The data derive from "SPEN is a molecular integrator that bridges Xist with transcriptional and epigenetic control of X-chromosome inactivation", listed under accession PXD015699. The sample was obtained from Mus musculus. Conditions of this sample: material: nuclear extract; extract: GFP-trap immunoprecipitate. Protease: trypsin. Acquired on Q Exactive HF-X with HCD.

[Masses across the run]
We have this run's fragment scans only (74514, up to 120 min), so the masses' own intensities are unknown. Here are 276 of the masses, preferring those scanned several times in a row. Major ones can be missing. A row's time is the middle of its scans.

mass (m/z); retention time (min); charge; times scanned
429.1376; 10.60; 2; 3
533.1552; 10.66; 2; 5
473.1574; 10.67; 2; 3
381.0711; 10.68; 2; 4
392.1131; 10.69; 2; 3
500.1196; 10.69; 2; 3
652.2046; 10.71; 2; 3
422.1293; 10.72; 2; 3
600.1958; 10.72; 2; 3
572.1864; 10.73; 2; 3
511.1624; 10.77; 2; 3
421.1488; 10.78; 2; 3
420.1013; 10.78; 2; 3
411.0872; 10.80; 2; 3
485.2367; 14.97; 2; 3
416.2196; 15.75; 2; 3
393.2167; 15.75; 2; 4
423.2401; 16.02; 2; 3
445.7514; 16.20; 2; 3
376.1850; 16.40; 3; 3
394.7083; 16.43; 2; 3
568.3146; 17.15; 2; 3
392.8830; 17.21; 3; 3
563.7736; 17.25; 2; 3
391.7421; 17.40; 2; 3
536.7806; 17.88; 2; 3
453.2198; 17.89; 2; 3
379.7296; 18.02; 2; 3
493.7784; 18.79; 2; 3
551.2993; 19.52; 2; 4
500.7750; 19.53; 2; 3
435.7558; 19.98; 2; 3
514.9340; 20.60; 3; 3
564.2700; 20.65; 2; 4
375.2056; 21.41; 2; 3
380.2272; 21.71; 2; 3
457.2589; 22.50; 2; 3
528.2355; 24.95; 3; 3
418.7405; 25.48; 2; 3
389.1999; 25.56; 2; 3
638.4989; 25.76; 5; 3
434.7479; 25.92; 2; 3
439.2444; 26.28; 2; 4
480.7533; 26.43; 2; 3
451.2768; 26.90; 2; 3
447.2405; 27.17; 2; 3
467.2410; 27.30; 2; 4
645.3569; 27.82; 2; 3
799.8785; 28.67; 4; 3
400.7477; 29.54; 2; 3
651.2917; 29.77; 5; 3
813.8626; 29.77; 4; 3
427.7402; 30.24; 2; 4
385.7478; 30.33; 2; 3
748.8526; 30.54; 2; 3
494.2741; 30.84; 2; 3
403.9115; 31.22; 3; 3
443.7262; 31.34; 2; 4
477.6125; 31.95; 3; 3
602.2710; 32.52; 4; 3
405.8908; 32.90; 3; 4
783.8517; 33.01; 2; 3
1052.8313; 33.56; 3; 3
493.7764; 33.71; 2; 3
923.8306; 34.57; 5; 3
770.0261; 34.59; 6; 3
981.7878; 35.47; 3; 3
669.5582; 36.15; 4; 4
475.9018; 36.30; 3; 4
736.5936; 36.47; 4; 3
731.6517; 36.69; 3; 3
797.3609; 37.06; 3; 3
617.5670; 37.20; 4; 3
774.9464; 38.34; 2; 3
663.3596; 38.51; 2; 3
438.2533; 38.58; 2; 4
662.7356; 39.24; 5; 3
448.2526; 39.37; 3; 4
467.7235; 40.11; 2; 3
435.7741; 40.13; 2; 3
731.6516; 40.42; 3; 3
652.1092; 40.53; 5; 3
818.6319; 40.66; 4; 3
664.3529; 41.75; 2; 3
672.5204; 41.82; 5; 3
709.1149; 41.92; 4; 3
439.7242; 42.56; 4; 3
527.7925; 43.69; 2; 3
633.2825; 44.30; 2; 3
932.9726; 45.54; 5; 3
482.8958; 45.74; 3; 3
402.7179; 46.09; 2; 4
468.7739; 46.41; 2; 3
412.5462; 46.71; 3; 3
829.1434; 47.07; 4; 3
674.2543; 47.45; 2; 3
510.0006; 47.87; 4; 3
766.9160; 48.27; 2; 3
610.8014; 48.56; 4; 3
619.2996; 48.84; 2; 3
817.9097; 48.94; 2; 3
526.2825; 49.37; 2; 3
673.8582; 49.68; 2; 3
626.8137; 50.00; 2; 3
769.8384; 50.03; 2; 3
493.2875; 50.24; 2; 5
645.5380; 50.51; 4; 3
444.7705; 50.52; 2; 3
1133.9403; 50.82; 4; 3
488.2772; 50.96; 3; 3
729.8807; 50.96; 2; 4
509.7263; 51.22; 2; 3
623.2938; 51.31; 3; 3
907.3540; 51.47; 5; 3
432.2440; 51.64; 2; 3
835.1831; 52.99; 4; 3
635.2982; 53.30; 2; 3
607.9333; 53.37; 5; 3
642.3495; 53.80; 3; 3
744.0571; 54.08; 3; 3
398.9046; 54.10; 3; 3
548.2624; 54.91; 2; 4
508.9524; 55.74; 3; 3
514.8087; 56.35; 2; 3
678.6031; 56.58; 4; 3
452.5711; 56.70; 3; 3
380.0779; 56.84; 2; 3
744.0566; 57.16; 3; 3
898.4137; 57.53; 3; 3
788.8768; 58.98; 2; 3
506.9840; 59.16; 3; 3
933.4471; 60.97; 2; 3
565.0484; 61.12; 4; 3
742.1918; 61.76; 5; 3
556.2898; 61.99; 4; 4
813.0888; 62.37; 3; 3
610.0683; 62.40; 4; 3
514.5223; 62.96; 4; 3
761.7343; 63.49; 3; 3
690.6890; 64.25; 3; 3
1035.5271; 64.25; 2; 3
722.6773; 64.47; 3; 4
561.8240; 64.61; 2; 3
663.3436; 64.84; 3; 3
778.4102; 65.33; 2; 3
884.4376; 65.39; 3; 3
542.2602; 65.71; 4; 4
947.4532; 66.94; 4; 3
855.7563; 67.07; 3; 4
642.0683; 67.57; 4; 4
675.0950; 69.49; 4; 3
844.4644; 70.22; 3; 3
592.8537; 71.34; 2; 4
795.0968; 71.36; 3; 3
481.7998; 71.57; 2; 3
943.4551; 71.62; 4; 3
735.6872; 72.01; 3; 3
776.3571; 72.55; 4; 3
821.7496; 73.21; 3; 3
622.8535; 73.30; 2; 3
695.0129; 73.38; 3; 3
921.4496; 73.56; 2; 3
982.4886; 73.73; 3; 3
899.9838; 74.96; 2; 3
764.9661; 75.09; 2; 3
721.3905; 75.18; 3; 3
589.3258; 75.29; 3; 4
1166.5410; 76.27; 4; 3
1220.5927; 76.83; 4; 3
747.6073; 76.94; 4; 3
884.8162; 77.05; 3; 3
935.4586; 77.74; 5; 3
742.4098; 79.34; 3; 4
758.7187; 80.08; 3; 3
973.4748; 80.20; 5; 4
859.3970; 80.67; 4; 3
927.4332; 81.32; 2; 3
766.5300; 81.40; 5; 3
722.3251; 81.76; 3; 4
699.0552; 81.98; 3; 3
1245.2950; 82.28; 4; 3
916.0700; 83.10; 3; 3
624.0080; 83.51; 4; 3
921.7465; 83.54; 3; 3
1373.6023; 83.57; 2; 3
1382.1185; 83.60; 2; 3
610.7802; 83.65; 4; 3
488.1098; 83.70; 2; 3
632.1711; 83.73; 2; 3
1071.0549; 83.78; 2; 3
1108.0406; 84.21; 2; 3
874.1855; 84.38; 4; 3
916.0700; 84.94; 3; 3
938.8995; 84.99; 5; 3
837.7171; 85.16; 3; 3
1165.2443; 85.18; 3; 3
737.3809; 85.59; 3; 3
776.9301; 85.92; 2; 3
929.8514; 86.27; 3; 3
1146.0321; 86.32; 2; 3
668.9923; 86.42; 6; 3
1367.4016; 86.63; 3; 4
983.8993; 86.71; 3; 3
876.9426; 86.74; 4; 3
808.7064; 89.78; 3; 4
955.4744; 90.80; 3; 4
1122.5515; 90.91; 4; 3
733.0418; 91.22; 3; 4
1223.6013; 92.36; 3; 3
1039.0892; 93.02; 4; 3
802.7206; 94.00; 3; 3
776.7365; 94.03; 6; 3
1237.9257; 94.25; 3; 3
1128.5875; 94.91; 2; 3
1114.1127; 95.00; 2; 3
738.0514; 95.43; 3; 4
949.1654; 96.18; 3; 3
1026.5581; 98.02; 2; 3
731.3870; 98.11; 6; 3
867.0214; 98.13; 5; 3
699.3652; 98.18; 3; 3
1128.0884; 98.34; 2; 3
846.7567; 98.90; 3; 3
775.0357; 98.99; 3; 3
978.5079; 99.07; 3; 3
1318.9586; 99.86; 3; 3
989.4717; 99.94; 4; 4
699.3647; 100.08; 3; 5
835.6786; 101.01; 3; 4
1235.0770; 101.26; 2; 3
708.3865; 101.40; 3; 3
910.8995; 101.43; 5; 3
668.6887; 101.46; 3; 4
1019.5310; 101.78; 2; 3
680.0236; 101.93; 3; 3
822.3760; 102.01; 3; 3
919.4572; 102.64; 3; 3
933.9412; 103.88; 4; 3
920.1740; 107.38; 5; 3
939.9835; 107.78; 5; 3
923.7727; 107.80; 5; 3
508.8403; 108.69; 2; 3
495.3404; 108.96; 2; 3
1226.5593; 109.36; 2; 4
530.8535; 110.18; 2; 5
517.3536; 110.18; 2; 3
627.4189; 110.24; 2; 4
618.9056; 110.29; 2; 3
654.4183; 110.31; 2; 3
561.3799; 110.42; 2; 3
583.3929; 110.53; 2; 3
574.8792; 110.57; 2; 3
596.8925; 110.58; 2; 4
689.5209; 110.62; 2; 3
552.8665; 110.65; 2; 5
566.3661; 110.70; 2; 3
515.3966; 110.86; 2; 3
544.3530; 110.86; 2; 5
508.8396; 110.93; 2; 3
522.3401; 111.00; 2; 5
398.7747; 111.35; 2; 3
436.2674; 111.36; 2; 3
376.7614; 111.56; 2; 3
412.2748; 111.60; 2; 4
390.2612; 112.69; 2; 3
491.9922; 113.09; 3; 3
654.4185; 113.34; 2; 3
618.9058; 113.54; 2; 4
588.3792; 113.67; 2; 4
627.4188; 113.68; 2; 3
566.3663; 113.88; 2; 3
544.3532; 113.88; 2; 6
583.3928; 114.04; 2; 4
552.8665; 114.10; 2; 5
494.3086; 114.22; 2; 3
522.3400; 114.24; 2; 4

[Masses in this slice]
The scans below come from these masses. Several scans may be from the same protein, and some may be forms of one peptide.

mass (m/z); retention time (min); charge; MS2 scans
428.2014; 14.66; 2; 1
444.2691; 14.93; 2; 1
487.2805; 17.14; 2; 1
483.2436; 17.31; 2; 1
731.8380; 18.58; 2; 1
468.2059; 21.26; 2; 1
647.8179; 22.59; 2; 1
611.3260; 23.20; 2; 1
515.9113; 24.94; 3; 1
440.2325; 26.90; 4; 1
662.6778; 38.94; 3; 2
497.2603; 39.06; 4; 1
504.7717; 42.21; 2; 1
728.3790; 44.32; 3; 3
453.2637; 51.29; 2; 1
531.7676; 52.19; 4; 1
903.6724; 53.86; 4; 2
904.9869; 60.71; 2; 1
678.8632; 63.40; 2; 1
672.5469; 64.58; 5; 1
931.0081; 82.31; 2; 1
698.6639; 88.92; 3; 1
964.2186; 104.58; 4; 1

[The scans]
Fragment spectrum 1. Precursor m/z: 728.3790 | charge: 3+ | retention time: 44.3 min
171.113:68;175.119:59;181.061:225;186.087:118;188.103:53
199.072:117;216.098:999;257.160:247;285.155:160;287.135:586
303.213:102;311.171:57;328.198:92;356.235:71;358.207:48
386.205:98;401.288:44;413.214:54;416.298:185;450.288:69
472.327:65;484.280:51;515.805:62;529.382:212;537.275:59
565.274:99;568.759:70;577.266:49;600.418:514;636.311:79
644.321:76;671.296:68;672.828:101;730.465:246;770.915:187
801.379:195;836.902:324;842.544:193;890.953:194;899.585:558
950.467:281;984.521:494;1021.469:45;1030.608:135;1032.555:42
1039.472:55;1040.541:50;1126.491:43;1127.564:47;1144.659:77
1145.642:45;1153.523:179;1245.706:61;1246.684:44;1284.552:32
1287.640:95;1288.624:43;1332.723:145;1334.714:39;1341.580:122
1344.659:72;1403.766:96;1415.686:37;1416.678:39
Likeliest peptide: SQAVQEHASTNMGLEAIIRK
Match probability: 0.99
Source protein: Nuclear receptor corepressor 2 (Ncor2, Q9WU42)
Matched peaks: 171.113: internal AV, 188.103: a2, 199.072: b2-NH3, 216.098: b2, 287.135: b3, 303.213: y2, 358.207: a4, 386.205: b4, 416.298: y3, 450.288: y8++, 515.805: y9++, 529.382: y4, 577.266: b11++, 600.418: y5, 671.296: b13++, 770.915: y14++, 842.544: y7, 890.953: y16-NH3++, 984.521: y18++, 1021.469: b10-H2O, 1030.608: y9, 1039.472: b10, 1144.659: y10, 1153.523: b11, 1245.706: y11, 1284.552: b12, 1332.723: y12, 1341.580: b13, 1403.766: y13

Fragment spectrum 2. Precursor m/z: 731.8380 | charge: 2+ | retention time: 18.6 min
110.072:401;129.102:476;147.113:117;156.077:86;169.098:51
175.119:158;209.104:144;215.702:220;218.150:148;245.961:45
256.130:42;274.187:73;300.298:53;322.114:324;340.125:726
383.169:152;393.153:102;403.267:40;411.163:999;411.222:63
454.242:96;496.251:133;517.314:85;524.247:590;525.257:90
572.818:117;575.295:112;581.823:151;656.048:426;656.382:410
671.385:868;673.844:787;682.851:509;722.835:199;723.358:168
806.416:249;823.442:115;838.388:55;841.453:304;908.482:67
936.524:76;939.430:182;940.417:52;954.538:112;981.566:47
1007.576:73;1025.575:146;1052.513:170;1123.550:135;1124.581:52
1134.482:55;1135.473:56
Likeliest peptide: SDHALTS[Phospho]PGGGGKAK
Match probability: 0.98
Source protein: Nuclear receptor corepressor 2 (Ncor2, Q9WU42)
Matched peaks: 110.072: imm. H, 129.102: y1-H2O, 147.113: y1, 209.104: internal HA, 218.150: y2, 322.114: b3-H2O, 340.125: b3, 383.169: a4, 393.153: b4-H2O, 403.267: y4, 411.163: b4, 454.242: internal PGGGGK, 496.251: a5, 517.314: y6, 524.247: b5, 581.823: y13-H3PO4++, 671.385: y8, 682.851: precursor-H3PO4++, 722.835: precursor-H2O++, 838.388: y9, 841.453: y10-H3PO4, 939.430: y10, 954.538: y11-H3PO4, 1025.575: y12-H3PO4, 1052.513: y11, 1123.550: y12

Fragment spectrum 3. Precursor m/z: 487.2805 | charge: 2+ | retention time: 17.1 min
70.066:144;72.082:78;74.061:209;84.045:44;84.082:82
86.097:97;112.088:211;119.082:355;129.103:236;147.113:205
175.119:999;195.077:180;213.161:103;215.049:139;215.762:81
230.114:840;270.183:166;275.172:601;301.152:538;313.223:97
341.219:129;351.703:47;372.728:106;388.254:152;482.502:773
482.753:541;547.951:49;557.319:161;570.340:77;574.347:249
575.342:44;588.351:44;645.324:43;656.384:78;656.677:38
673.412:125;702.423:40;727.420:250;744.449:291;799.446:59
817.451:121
Likeliest peptide: TQAVVSGRR
Match probability: 0.98
Source protein: YTH domain-containing protein 1 (Ythdc1, E9Q5K9)
Matched peaks: 72.082: imm. V, 74.061: a1, 84.045: imm. Q-NH3, 112.088: imm. R-NH3, 175.119: y1, 230.114: b2, 270.183: internal AVV, 301.152: b3, 372.728: y7++, 557.319: y5-NH3, 574.347: y5, 656.384: y6-NH3, 673.412: y6, 727.420: y7-NH3, 744.449: y7, 799.446: b8

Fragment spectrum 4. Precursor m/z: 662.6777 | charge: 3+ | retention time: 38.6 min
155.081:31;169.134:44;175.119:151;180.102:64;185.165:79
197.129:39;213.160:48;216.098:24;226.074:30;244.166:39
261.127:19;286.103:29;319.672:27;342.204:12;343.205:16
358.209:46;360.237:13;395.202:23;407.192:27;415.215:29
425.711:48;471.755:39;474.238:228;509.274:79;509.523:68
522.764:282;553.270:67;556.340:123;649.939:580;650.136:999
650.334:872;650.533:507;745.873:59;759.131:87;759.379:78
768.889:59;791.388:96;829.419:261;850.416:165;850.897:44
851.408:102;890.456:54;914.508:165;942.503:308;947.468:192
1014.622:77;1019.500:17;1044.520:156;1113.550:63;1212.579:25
Likeliest peptide: RPPSDLYLPPPDHGTPAR
Match probability: 0.90
Source protein: Nuclear receptor corepressor 2 (Ncor2, Q9WU42)
Matched peaks: 175.119: y1, 319.672: y6++, 343.205: y3, 407.192: internal PPPD, 415.215: b7++, 425.711: y8++, 471.755: b8++, 474.238: y9++, 522.764: y10++, 553.270: b5, 829.419: b7, 850.416: y8, 914.508: a8, 942.503: b8, 947.468: y9, 1044.520: y10

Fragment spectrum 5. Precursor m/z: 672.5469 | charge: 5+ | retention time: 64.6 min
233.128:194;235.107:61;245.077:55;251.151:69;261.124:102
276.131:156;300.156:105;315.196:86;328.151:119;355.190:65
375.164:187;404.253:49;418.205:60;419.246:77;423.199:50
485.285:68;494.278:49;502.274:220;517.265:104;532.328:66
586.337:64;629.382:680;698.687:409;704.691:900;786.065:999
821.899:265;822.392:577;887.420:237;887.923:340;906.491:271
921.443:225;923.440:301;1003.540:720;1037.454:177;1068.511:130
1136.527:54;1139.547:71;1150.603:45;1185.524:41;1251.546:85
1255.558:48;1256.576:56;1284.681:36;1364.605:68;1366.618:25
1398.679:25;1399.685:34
Likeliest peptide: RTPLTNRVWEDRPSSAGSTPFPYNPLIMR
Match probability: 0.90
Source protein: Nuclear receptor corepressor 2 (Ncor2, Q9WU42)
Matched peaks: 233.128: internal PY-CO, 245.077: internal ED, 261.124: internal PY, 315.196: y5++, 375.164: internal PYN, 419.246: y3, 485.285: internal LTNR, 502.274: y8++, 532.328: y4, 629.382: y5, 704.691: b19+++, 786.065: b21+++, 906.491: y7, 1003.540: y8, 1150.603: y9

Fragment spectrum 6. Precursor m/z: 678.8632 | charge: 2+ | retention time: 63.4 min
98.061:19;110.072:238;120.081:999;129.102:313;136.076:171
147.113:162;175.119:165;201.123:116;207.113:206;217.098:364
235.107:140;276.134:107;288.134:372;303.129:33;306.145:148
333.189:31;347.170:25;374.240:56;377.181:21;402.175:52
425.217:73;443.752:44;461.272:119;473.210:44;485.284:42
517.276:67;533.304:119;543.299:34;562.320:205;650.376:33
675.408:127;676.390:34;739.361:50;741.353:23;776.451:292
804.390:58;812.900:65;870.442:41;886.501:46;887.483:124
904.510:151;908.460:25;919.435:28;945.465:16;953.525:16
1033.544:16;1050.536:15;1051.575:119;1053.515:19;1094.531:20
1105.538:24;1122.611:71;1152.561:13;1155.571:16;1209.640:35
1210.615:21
Likeliest peptide: FSAFQTITSNIK
Match probability: 0.99
Source protein: Small subunit processome component 20 homolog (Utp20, Q5XG71)
Matched peaks: 120.081: imm. F, 129.102: y1-H2O, 147.113: y1, 207.113: a2, 217.098: b2-H2O, 235.107: b2, 276.134: internal FQ, 288.134: b3-H2O, 303.129: internal TSN, 306.145: b3, 347.170: internal AFQ, 374.240: y3, 377.181: internal FQT, 443.752: y8-H2O++, 461.272: y4, 562.320: y5, 675.408: y6, 776.451: y7, 886.501: y8-H2O, 887.483: y8-NH3, 904.510: y8, 1051.575: y9, 1122.611: y10, 1209.640: y11, 1210.615: b11

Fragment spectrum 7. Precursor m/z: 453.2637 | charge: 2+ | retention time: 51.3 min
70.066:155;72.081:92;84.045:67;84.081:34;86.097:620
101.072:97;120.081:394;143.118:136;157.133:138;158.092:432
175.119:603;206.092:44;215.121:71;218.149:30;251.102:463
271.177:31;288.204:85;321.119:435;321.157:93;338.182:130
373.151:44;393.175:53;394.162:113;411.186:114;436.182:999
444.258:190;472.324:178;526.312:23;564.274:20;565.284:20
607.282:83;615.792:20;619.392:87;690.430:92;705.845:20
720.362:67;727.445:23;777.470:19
Likeliest peptide: QSAFAILR
Match probability: 0.99
Source protein: Small subunit processome component 20 homolog (Utp20, Q5XG71)
Matched peaks: 84.045: imm. Q-NH3, 86.097: imm. L/I, 101.072: a1, 120.081: imm. F, 158.092: y1-NH3, 175.119: y1, 271.177: y2-NH3, 288.204: y2, 444.258: precursor-H2O++, 472.324: y4, 619.392: y5, 690.430: y6

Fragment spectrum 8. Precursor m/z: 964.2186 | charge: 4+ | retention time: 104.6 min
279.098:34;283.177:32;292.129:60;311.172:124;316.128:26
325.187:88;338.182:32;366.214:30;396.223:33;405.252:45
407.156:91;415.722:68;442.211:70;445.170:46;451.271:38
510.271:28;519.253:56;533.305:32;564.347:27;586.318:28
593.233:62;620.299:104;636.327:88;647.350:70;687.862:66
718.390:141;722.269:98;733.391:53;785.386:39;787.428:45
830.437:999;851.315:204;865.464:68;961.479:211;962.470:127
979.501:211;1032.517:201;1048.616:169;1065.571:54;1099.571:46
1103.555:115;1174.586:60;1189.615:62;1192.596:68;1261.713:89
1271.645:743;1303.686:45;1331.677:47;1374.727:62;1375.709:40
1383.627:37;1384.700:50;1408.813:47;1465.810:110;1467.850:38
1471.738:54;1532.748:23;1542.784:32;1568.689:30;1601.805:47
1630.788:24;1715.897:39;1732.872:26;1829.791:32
Likeliest peptide: YDQWEEPPPLGANAFNPLNASASLPAAAMPITTADGR
Match probability: 0.99
Source protein: Nuclear receptor corepressor 2 (Ncor2, Q9WU42)
Matched peaks: 279.098: b2, 311.172: internal PAAA, 316.128: internal WE, 325.187: internal NPL, 396.223: internal PLNA, 405.252: internal PPPL, 407.156: b3, 415.722: y8++, 442.211: internal PAAAM, 445.170: internal WEE, 519.253: y5, 533.305: internal PPPLGA, 593.233: b4, 620.299: y6, 636.327: y13++, 722.269: b5, 733.391: y7, 830.437: y8, 851.315: b6, 961.479: y9, 1032.517: y10, 1103.555: y11, 1174.586: y12, 1271.645: y13, 1383.627: b12, 1384.700: y14, 1471.738: y15, 1542.784: y16, 1568.689: b14, 1829.791: b16

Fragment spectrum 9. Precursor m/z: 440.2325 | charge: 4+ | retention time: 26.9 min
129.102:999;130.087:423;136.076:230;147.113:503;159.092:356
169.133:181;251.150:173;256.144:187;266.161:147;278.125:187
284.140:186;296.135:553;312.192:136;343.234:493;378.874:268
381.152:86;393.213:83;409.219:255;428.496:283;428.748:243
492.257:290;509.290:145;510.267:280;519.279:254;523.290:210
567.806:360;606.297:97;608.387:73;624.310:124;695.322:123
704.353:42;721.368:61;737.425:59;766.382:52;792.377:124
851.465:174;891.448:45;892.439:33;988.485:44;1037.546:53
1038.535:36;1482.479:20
Likeliest peptide: SAHLTNPWNEHKPVK
Match probability: 0.99
Source protein: YTH domain-containing protein 1 (Ythdc1, E9Q5K9)
Matched peaks: 129.102: y1-H2O, 130.087: y1-NH3, 147.113: y1, 159.092: imm. W, 251.150: internal HL, 256.144: internal PW-CO, 266.161: internal HK, 278.125: b3-H2O, 284.140: internal PW, 296.135: b3, 343.234: y3, 378.874: y9+++, 381.152: internal NEH, 409.219: b4, 492.257: b5-H2O, 510.267: b5, 519.279: y8++, 567.806: y9++, 606.297: b6-H2O, 608.387: y5, 624.310: b6, 721.368: b7, 737.425: y6, 792.377: internal PWNEHK, 851.465: y7, 1037.546: y8

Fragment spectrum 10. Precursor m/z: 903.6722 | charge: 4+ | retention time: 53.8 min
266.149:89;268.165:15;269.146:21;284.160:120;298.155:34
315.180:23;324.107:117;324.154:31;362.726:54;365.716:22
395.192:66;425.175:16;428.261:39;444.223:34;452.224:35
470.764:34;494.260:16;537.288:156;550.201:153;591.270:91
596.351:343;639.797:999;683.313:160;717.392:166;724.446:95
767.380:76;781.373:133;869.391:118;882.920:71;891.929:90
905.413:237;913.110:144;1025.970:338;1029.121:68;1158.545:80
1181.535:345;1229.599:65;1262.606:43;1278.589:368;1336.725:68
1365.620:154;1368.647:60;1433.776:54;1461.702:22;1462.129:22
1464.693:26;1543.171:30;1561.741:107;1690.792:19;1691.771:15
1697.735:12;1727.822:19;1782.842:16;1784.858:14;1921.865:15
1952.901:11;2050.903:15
Likeliest peptide: RS[Phospho]PEPSKTSVLGSSEDAIEPVSPPEGMTEPGHAR
Match probability: 0.90
Source protein: Nuclear receptor corepressor 2 (Ncor2, Q9WU42)
Matched peaks: 266.149: internal PVS-H2O, 269.146: y5++, 284.160: internal PVS, 324.107: b2, 324.154: internal PEP, 452.224: b4-H3PO4, 537.288: y5, 550.201: b4, 591.270: y11++, 639.797: y12++, 683.313: y13++, 767.380: y7, 781.373: y15++, 869.391: b16++, 905.413: b26+++, 1025.970: b19++, 1158.545: b22-H2O++, 1181.535: y11, 1262.606: b11, 1278.589: y12, 1365.620: y13, 1464.693: y14, 1561.741: y15, 1690.792: y16

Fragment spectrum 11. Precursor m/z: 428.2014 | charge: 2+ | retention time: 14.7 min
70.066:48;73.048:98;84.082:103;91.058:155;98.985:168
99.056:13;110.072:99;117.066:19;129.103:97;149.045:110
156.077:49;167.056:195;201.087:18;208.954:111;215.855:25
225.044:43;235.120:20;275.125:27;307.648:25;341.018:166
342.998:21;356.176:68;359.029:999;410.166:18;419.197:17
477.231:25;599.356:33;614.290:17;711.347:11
Likeliest peptide: GSPHSEGGK
Match probability: 0.90
Source protein: Nuclear receptor corepressor 2 (Ncor2, Q9WU42)
Matched peaks: 70.066: imm. P, 84.082: imm. K-NH3, 110.072: imm. H, 117.066: a2, 129.103: y1-H2O, 307.648: y6++, 356.176: y7++, 419.197: precursor-H2O++, 477.231: y5, 614.290: y6, 711.347: y7

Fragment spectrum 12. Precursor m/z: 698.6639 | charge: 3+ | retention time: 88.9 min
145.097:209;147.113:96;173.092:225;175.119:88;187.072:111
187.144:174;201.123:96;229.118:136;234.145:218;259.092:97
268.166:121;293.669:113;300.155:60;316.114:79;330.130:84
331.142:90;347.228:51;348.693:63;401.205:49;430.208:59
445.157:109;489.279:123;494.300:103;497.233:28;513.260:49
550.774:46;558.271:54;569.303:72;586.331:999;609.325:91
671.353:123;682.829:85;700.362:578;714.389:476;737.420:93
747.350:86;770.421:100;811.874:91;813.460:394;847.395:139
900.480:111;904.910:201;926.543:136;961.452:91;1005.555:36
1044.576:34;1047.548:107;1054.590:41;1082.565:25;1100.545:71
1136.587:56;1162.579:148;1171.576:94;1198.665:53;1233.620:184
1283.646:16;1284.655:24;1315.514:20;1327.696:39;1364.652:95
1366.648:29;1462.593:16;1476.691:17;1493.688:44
Likeliest peptide: ATLDAEEMADFYKDFLSK
Match probability: 0.99
Source protein: Cytochrome c oxidase assembly factor 8 (Coa8, Q9CQW7)
Matched peaks: 145.097: a2, 147.113: y1, 173.092: b2, 234.145: y2, 268.166: b3-H2O, 300.155: internal LDA, 316.114: internal DAE, 330.130: internal AEE, 347.228: y3, 401.205: b4, 445.157: internal DAEE, 494.300: y4, 609.325: y5, 682.829: y11++, 737.420: y6, 747.350: y12++, 811.874: y13++, 847.395: y14++, 900.480: y7, 904.910: y15++, 961.452: y16++, 1047.548: y8, 1162.579: y9, 1233.620: y10, 1364.652: y11, 1476.691: y12-NH3, 1493.688: y12

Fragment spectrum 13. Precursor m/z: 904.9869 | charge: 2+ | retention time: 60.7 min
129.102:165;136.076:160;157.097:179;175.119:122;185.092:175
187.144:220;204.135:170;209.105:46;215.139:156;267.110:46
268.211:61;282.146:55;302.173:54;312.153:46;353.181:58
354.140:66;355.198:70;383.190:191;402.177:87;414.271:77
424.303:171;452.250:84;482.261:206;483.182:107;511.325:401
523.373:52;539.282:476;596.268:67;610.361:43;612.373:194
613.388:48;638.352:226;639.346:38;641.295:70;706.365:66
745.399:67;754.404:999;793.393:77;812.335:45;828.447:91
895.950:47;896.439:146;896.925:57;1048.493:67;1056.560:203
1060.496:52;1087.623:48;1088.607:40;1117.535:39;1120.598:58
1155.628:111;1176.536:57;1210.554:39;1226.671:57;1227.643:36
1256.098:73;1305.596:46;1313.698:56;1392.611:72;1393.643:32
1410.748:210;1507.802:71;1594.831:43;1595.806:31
Likeliest peptide: TISPPSAVVETDTPPIGK
Match probability: 0.99
Source protein: Protein cordon-bleu (Cobl, Q5NBX1)
Matched peaks: 129.102: y1-H2O, 157.097: internal SP-CO, 185.092: internal SP, 187.144: a2, 204.135: y2, 215.139: b2, 282.146: internal SPP, 302.173: b3, 353.181: internal PPSA, 355.198: internal PSAV, 414.271: y4, 452.250: internal PPSAV, 511.325: y5, 612.373: y6, 745.399: y15-H2O++, 754.404: y15++, 828.447: y8, 1056.560: y10, 1155.628: y11, 1226.671: y12, 1313.698: y13, 1410.748: y14, 1507.802: y15, 1594.831: y16
Likely interfering peptide: SEHEISEIIDGLSEQENNEKQMR, charge 3, m/z 905.76; its peaks: 175.119: y1, 354.140: b3, 483.182: b4, 596.268: b5, 1210.554: b11, 1392.611: y11

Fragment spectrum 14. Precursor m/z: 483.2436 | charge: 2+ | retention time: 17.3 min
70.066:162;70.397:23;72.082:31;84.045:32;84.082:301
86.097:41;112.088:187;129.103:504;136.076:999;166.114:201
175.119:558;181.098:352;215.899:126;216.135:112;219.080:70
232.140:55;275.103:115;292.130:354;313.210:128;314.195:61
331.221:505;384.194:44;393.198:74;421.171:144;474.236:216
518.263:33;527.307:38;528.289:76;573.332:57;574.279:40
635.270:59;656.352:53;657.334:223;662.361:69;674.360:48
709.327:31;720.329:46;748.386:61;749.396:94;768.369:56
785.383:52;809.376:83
Likeliest peptide: YQEVDRR
Match probability: 0.98
Source protein: a variant or close relative of YTH domain-containing protein 1 (Ythdc1, E9Q5K9)
Matched peaks: 72.082: imm. V, 84.045: imm. E-H2O, 112.088: imm. R-NH3, 136.076: imm. Y, 175.119: y1, 275.103: b2-NH3, 292.130: b2, 313.210: y2-H2O, 314.195: y2-NH3, 331.221: y2, 393.198: y6-NH3++, 421.171: b3, 474.236: precursor-H2O++, 527.307: y4-H2O, 528.289: y4-NH3, 635.270: b5, 656.352: y5-H2O, 657.334: y5-NH3, 674.360: y5

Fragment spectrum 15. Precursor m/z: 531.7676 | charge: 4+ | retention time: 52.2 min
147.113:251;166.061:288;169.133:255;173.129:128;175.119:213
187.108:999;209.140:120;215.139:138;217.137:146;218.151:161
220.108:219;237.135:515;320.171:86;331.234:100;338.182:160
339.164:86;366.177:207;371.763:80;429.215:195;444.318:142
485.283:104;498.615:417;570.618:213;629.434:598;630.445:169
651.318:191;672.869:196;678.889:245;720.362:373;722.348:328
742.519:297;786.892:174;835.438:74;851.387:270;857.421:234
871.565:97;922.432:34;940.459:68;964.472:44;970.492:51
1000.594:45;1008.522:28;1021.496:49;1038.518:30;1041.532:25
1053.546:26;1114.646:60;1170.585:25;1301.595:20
Likeliest peptide: DVSLHSALMEAIHSSGGREK
Match probability: 0.90
Source protein: Protein cordon-bleu (Cobl, Q5NBX1)
Matched peaks: 147.113: y1, 187.108: a2, 320.171: internal SLH-H2O, 338.182: internal SLH, 429.215: y8++, 570.618: y16+++, 651.318: y12++, 720.362: y7, 786.892: y15++, 857.421: y8, 1170.585: y11
Likely interfering peptide: VHELNEEIGKLLAK, charge 3, m/z 531.64; its peaks: 218.151: y2, 237.135: b2, 331.234: y3, 366.177: b3, 444.318: y4, 629.434: y6, 722.348: b6, 742.519: y7, 851.387: b7, 871.565: y8, 964.472: b8, 1021.496: b9, 1114.646: y10

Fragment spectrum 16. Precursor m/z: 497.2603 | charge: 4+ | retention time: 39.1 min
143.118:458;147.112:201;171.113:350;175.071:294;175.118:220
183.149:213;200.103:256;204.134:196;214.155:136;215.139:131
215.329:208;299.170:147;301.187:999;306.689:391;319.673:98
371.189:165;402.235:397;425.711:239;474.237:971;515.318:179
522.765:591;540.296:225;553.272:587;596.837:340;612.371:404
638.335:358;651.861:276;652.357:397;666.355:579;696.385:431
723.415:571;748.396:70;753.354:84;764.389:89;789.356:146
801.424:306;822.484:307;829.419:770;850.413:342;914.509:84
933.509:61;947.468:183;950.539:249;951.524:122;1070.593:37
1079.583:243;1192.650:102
Same neutral mass as scan 4, at another charge and at about the same time. Recurring here: that scan's b7, y1, y6++, y8, y8++, y9, y9++ and y10++.
Likeliest peptide: RPPSDLYLPPPDHGTPAR
Match probability: 0.99
Source protein: Nuclear receptor corepressor 2 (Ncor2, Q9WU42)
Matched peaks: 175.118: y1, 319.673: y6++, 425.711: y8++, 474.237: y9++, 522.765: y10++, 553.272: b5, 638.335: y6, 666.355: b6, 801.424: a7, 829.419: b7, 850.413: y8, 947.468: y9
Likely interfering peptide: VAQLEQVYIRGSK, charge 3, m/z 497.62; its peaks: 147.112: y1, 171.113: b2, 299.170: b3, 723.415: y6, 822.484: y7, 950.539: y8, 1079.583: y9

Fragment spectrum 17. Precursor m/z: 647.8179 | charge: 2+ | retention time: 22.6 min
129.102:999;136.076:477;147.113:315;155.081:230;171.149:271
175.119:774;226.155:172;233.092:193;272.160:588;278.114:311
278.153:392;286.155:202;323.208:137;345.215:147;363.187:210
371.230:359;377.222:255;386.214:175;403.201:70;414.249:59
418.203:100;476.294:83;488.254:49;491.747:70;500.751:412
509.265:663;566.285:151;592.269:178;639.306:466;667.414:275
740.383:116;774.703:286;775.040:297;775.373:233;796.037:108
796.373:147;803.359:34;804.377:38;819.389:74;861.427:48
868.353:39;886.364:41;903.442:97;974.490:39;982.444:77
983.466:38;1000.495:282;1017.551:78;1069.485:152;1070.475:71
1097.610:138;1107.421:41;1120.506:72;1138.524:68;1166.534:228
Likeliest peptide: KPSYVEAESER
Match probability: 0.90
Next best: YNPYTNRPNR [0.05]
The evidence is split between these peptides.
Source protein: Protein cordon-bleu (Cobl, Q5NBX1)
Matched peaks (first sequence): 136.076: imm. Y, 175.119: y1, 226.155: b2, 286.155: y2-H2O, 639.306: precursor-NH3++, 819.389: y7, 982.444: y8, 1069.485: y9, 1120.506: b10, 1166.534: y10

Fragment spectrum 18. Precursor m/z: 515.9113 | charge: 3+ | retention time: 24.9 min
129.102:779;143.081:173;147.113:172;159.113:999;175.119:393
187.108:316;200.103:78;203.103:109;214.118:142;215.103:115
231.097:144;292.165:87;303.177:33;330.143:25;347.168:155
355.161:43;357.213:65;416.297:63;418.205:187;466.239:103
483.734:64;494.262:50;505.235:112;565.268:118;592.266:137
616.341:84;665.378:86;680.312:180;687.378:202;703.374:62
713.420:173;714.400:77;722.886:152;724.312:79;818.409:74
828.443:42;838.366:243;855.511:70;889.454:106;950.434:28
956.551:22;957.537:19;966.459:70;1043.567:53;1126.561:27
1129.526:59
Likeliest peptide: SVTEYKNEEYQR
Match probability: 0.99
Source protein: YTH domain-containing protein 1 (Ythdc1, E9Q5K9)
Matched peaks: 159.113: a2, 175.119: y1, 187.108: b2, 203.103: internal TE-CO, 231.097: internal TE, 292.165: internal YK, 303.177: y2, 466.239: y3, 483.734: y7++, 565.268: y8++, 680.312: y10++, 838.366: y6, 966.459: y7, 1129.526: y8
Likely interfering peptide: AAAMANNLQK, charge 2, m/z 516.27; its peaks: 143.081: b2, 147.113: y1, 214.118: b3, 616.341: y5, 687.378: y6, 889.454: y8

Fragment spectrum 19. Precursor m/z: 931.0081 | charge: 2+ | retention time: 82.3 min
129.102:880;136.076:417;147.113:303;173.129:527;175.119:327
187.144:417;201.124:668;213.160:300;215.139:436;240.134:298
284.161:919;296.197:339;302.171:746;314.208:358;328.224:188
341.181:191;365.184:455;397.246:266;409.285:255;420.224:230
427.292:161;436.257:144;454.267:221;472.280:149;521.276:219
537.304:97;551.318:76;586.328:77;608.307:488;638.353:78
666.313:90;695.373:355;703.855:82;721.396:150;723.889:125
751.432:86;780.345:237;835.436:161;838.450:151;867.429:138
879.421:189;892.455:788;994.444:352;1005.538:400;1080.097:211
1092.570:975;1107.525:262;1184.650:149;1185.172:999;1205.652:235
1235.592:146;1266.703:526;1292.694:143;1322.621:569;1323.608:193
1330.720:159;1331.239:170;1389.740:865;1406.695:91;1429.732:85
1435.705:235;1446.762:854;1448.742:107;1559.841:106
Likeliest peptide: SLTLGPSLSLGNISGVSMK
Match probability: 0.99
Source protein: Protein cordon-bleu (Cobl, Q5NBX1)
Matched peaks: 129.102: y1-H2O, 147.113: y1, 173.129: a2, 187.144: internal LT-CO, 201.124: b2, 215.139: internal LT, 284.161: b3-H2O, 302.171: b3, 328.224: internal LTL, 365.184: y3, 397.246: b4-H2O, 454.267: b5-H2O, 472.280: b5, 521.276: y5, 551.318: b6-H2O, 608.307: y6, 638.353: b7-H2O, 695.373: y14++, 721.396: y7, 723.889: y15++, 751.432: b8-H2O, 835.436: y8, 892.455: y9, 1005.538: y10, 1092.570: y11, 1205.652: y12, 1292.694: y13, 1389.740: y14, 1429.732: y15-NH3, 1446.762: y15, 1559.841: y16
Likely interfering peptide: VLTLLSQIDVNNEFEK, charge 2, m/z 931.50; its peaks: 213.160: b2, 314.208: b3, 427.292: b4, 666.313: y5, 879.421: y7, 994.444: y8, 1107.525: y9, 1235.592: y10, 1322.621: y11, 1435.705: y12

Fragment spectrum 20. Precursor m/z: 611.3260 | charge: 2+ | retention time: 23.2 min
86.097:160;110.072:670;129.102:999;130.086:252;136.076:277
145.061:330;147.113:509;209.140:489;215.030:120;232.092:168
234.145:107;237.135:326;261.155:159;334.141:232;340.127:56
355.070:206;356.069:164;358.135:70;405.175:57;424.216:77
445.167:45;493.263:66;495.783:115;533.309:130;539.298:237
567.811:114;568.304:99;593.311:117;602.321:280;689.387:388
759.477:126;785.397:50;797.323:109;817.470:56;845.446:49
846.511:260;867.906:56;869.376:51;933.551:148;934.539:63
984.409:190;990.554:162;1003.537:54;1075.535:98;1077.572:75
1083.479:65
Likeliest peptide: SGSGSSILRTEK
Match probability: 0.99
Source protein: Protein cordon-bleu (Cobl, Q5NBX1)
Matched peaks: 86.097: imm. L/I, 129.102: y1-H2O, 130.086: y1-NH3, 145.061: b2, 147.113: y1, 232.092: b3, 358.135: b5-H2O, 445.167: b6-H2O, 495.783: y9++, 533.309: y4, 539.298: y10++, 567.811: y11++, 602.321: precursor-H2O++, 759.477: y6, 845.446: b9, 846.511: y7, 933.551: y8, 990.554: y9, 1075.535: b11, 1077.572: y10

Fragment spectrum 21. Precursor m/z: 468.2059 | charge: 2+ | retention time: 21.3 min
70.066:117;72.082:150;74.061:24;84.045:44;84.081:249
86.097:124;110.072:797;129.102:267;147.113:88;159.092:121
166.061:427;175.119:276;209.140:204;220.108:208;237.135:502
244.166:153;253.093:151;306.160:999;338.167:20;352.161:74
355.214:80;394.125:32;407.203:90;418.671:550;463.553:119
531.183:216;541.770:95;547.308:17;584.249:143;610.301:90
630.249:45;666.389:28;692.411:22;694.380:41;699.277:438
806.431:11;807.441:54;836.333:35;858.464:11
Likeliest peptide: VHDYDMR
Match probability: 0.99
Source protein: YTH domain-containing protein 1 (Ythdc1, E9Q5K9)
Matched peaks: 72.082: imm. V, 110.072: imm. H, 175.119: y1, 209.140: a2, 237.135: b2, 253.093: internal HD, 306.160: y2, 352.161: b3, 394.125: internal DYD, 418.671: y6++, 531.183: internal HDYD, 584.249: y4, 630.249: b5, 699.277: y5, 836.333: y6

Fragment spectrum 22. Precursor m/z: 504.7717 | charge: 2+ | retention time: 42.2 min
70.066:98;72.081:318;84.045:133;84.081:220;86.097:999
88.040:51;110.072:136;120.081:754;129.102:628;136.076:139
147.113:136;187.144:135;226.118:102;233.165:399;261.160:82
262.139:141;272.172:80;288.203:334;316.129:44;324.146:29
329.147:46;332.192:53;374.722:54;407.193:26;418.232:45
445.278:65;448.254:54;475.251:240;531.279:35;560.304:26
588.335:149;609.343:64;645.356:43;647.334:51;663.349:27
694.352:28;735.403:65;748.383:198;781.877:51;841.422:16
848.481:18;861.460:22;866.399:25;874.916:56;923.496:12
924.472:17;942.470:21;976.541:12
Likeliest peptide: FLTSDLGQK
Match probability: 0.99
Source protein: Small subunit processome component 20 homolog (Utp20, Q5XG71)
Matched peaks: 84.045: imm. Q-NH3, 84.081: imm. K-NH3, 86.097: imm. L/I, 88.040: imm. D, 120.081: imm. F, 129.102: y1-H2O, 147.113: y1, 233.165: a2, 261.160: b2, 332.192: y3, 445.278: y4, 560.304: y5, 647.334: y6, 748.383: y7, 861.460: y8
Likely interfering peptide: DKYKQIFLGGVDK, charge 3, m/z 504.28; its peaks: 262.139: y2, 407.193: b3, 418.232: y4, 475.251: y5, 588.335: y6, 663.349: b5, 735.403: y7, 923.496: b7, 976.541: y9

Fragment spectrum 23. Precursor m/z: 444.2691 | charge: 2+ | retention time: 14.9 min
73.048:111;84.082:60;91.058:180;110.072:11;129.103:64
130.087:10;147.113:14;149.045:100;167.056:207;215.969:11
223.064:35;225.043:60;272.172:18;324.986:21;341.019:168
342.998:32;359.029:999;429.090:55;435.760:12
Likeliest peptide: KQEINKK
Match probability: 0.60
Source protein: Nuclear receptor corepressor 2 (Ncor2, Q9WU42), if the peptide is right
Matched peaks: 84.082: imm. K-NH3, 129.103: y1-H2O, 130.087: y1-NH3, 147.113: y1, 435.760: precursor-NH3++

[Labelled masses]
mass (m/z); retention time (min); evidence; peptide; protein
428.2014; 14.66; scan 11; GSPHSEGGK; Ncor2
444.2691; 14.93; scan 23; KQEINKK (uncertain); Ncor2, if the peptide is right
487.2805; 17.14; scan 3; TQAVVSGRR; Ythdc1
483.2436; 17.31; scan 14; YQEVDRR; a variant or close relative of Ythdc1
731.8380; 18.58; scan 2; SDHALTS[Phospho]PGGGGKAK; Ncor2
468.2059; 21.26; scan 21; VHDYDMR; Ythdc1
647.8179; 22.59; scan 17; KPSYVEAESER; Cobl
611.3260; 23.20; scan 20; SGSGSSILRTEK; Cobl
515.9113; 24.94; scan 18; SVTEYKNEEYQR; Ythdc1
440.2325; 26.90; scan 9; SAHLTNPWNEHKPVK; Ythdc1
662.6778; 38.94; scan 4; RPPSDLYLPPPDHGTPAR; Ncor2
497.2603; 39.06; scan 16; RPPSDLYLPPPDHGTPAR; Ncor2
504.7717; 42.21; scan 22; FLTSDLGQK; Utp20
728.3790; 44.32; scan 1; SQAVQEHASTNMGLEAIIRK; Ncor2
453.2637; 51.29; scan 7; QSAFAILR; Utp20
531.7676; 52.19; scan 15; DVSLHSALMEAIHSSGGREK; Cobl
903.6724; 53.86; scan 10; RS[Phospho]PEPSKTSVLGSSEDAIEPVSPPEGMTEPGHAR; Ncor2
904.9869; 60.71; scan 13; TISPPSAVVETDTPPIGK; Cobl
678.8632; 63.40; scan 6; FSAFQTITSNIK; Utp20
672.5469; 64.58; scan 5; RTPLTNRVWEDRPSSAGSTPFPYNPLIMR; Ncor2
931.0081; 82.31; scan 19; SLTLGPSLSLGNISGVSMK; Cobl
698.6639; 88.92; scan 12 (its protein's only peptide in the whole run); ATLDAEEMADFYKDFLSK; Coa8 (rests on one peptide)
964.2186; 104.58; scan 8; YDQWEEPPPLGANAFNPLNASASLPAAAMPITTADGR; Ncor2

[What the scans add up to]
- Scans 1, 2, 4, 5, 8, 10, 11 and 16: 7 peptides of Nuclear receptor corepressor 2 (Ncor2, Q9WU42). These scans cover residues 2133-2193, 2283-2302, 2308-2359 and 2397-2425 of its 2472 residues. Scan 23 may belong here too.
- Scans 3, 9, 14, 18 and 21: 5 peptides of YTH domain-containing protein 1 (Ythdc1, E9Q5K9) or of its close relatives.
- Scans 6, 7 and 22: 3 peptides of Small subunit processome component 20 homolog (Utp20, Q5XG71). These scans cover residues 673-680, 1449-1460 and 2520-2528 of its 2788 residues.
- Scans 13, 15, 17, 19 and 20: 5 peptides of Protein cordon-bleu (Cobl, Q5NBX1). These scans cover residues 301-319, 536-547, 824-841, 1182-1201 and 1216-1226 of its 1337 residues.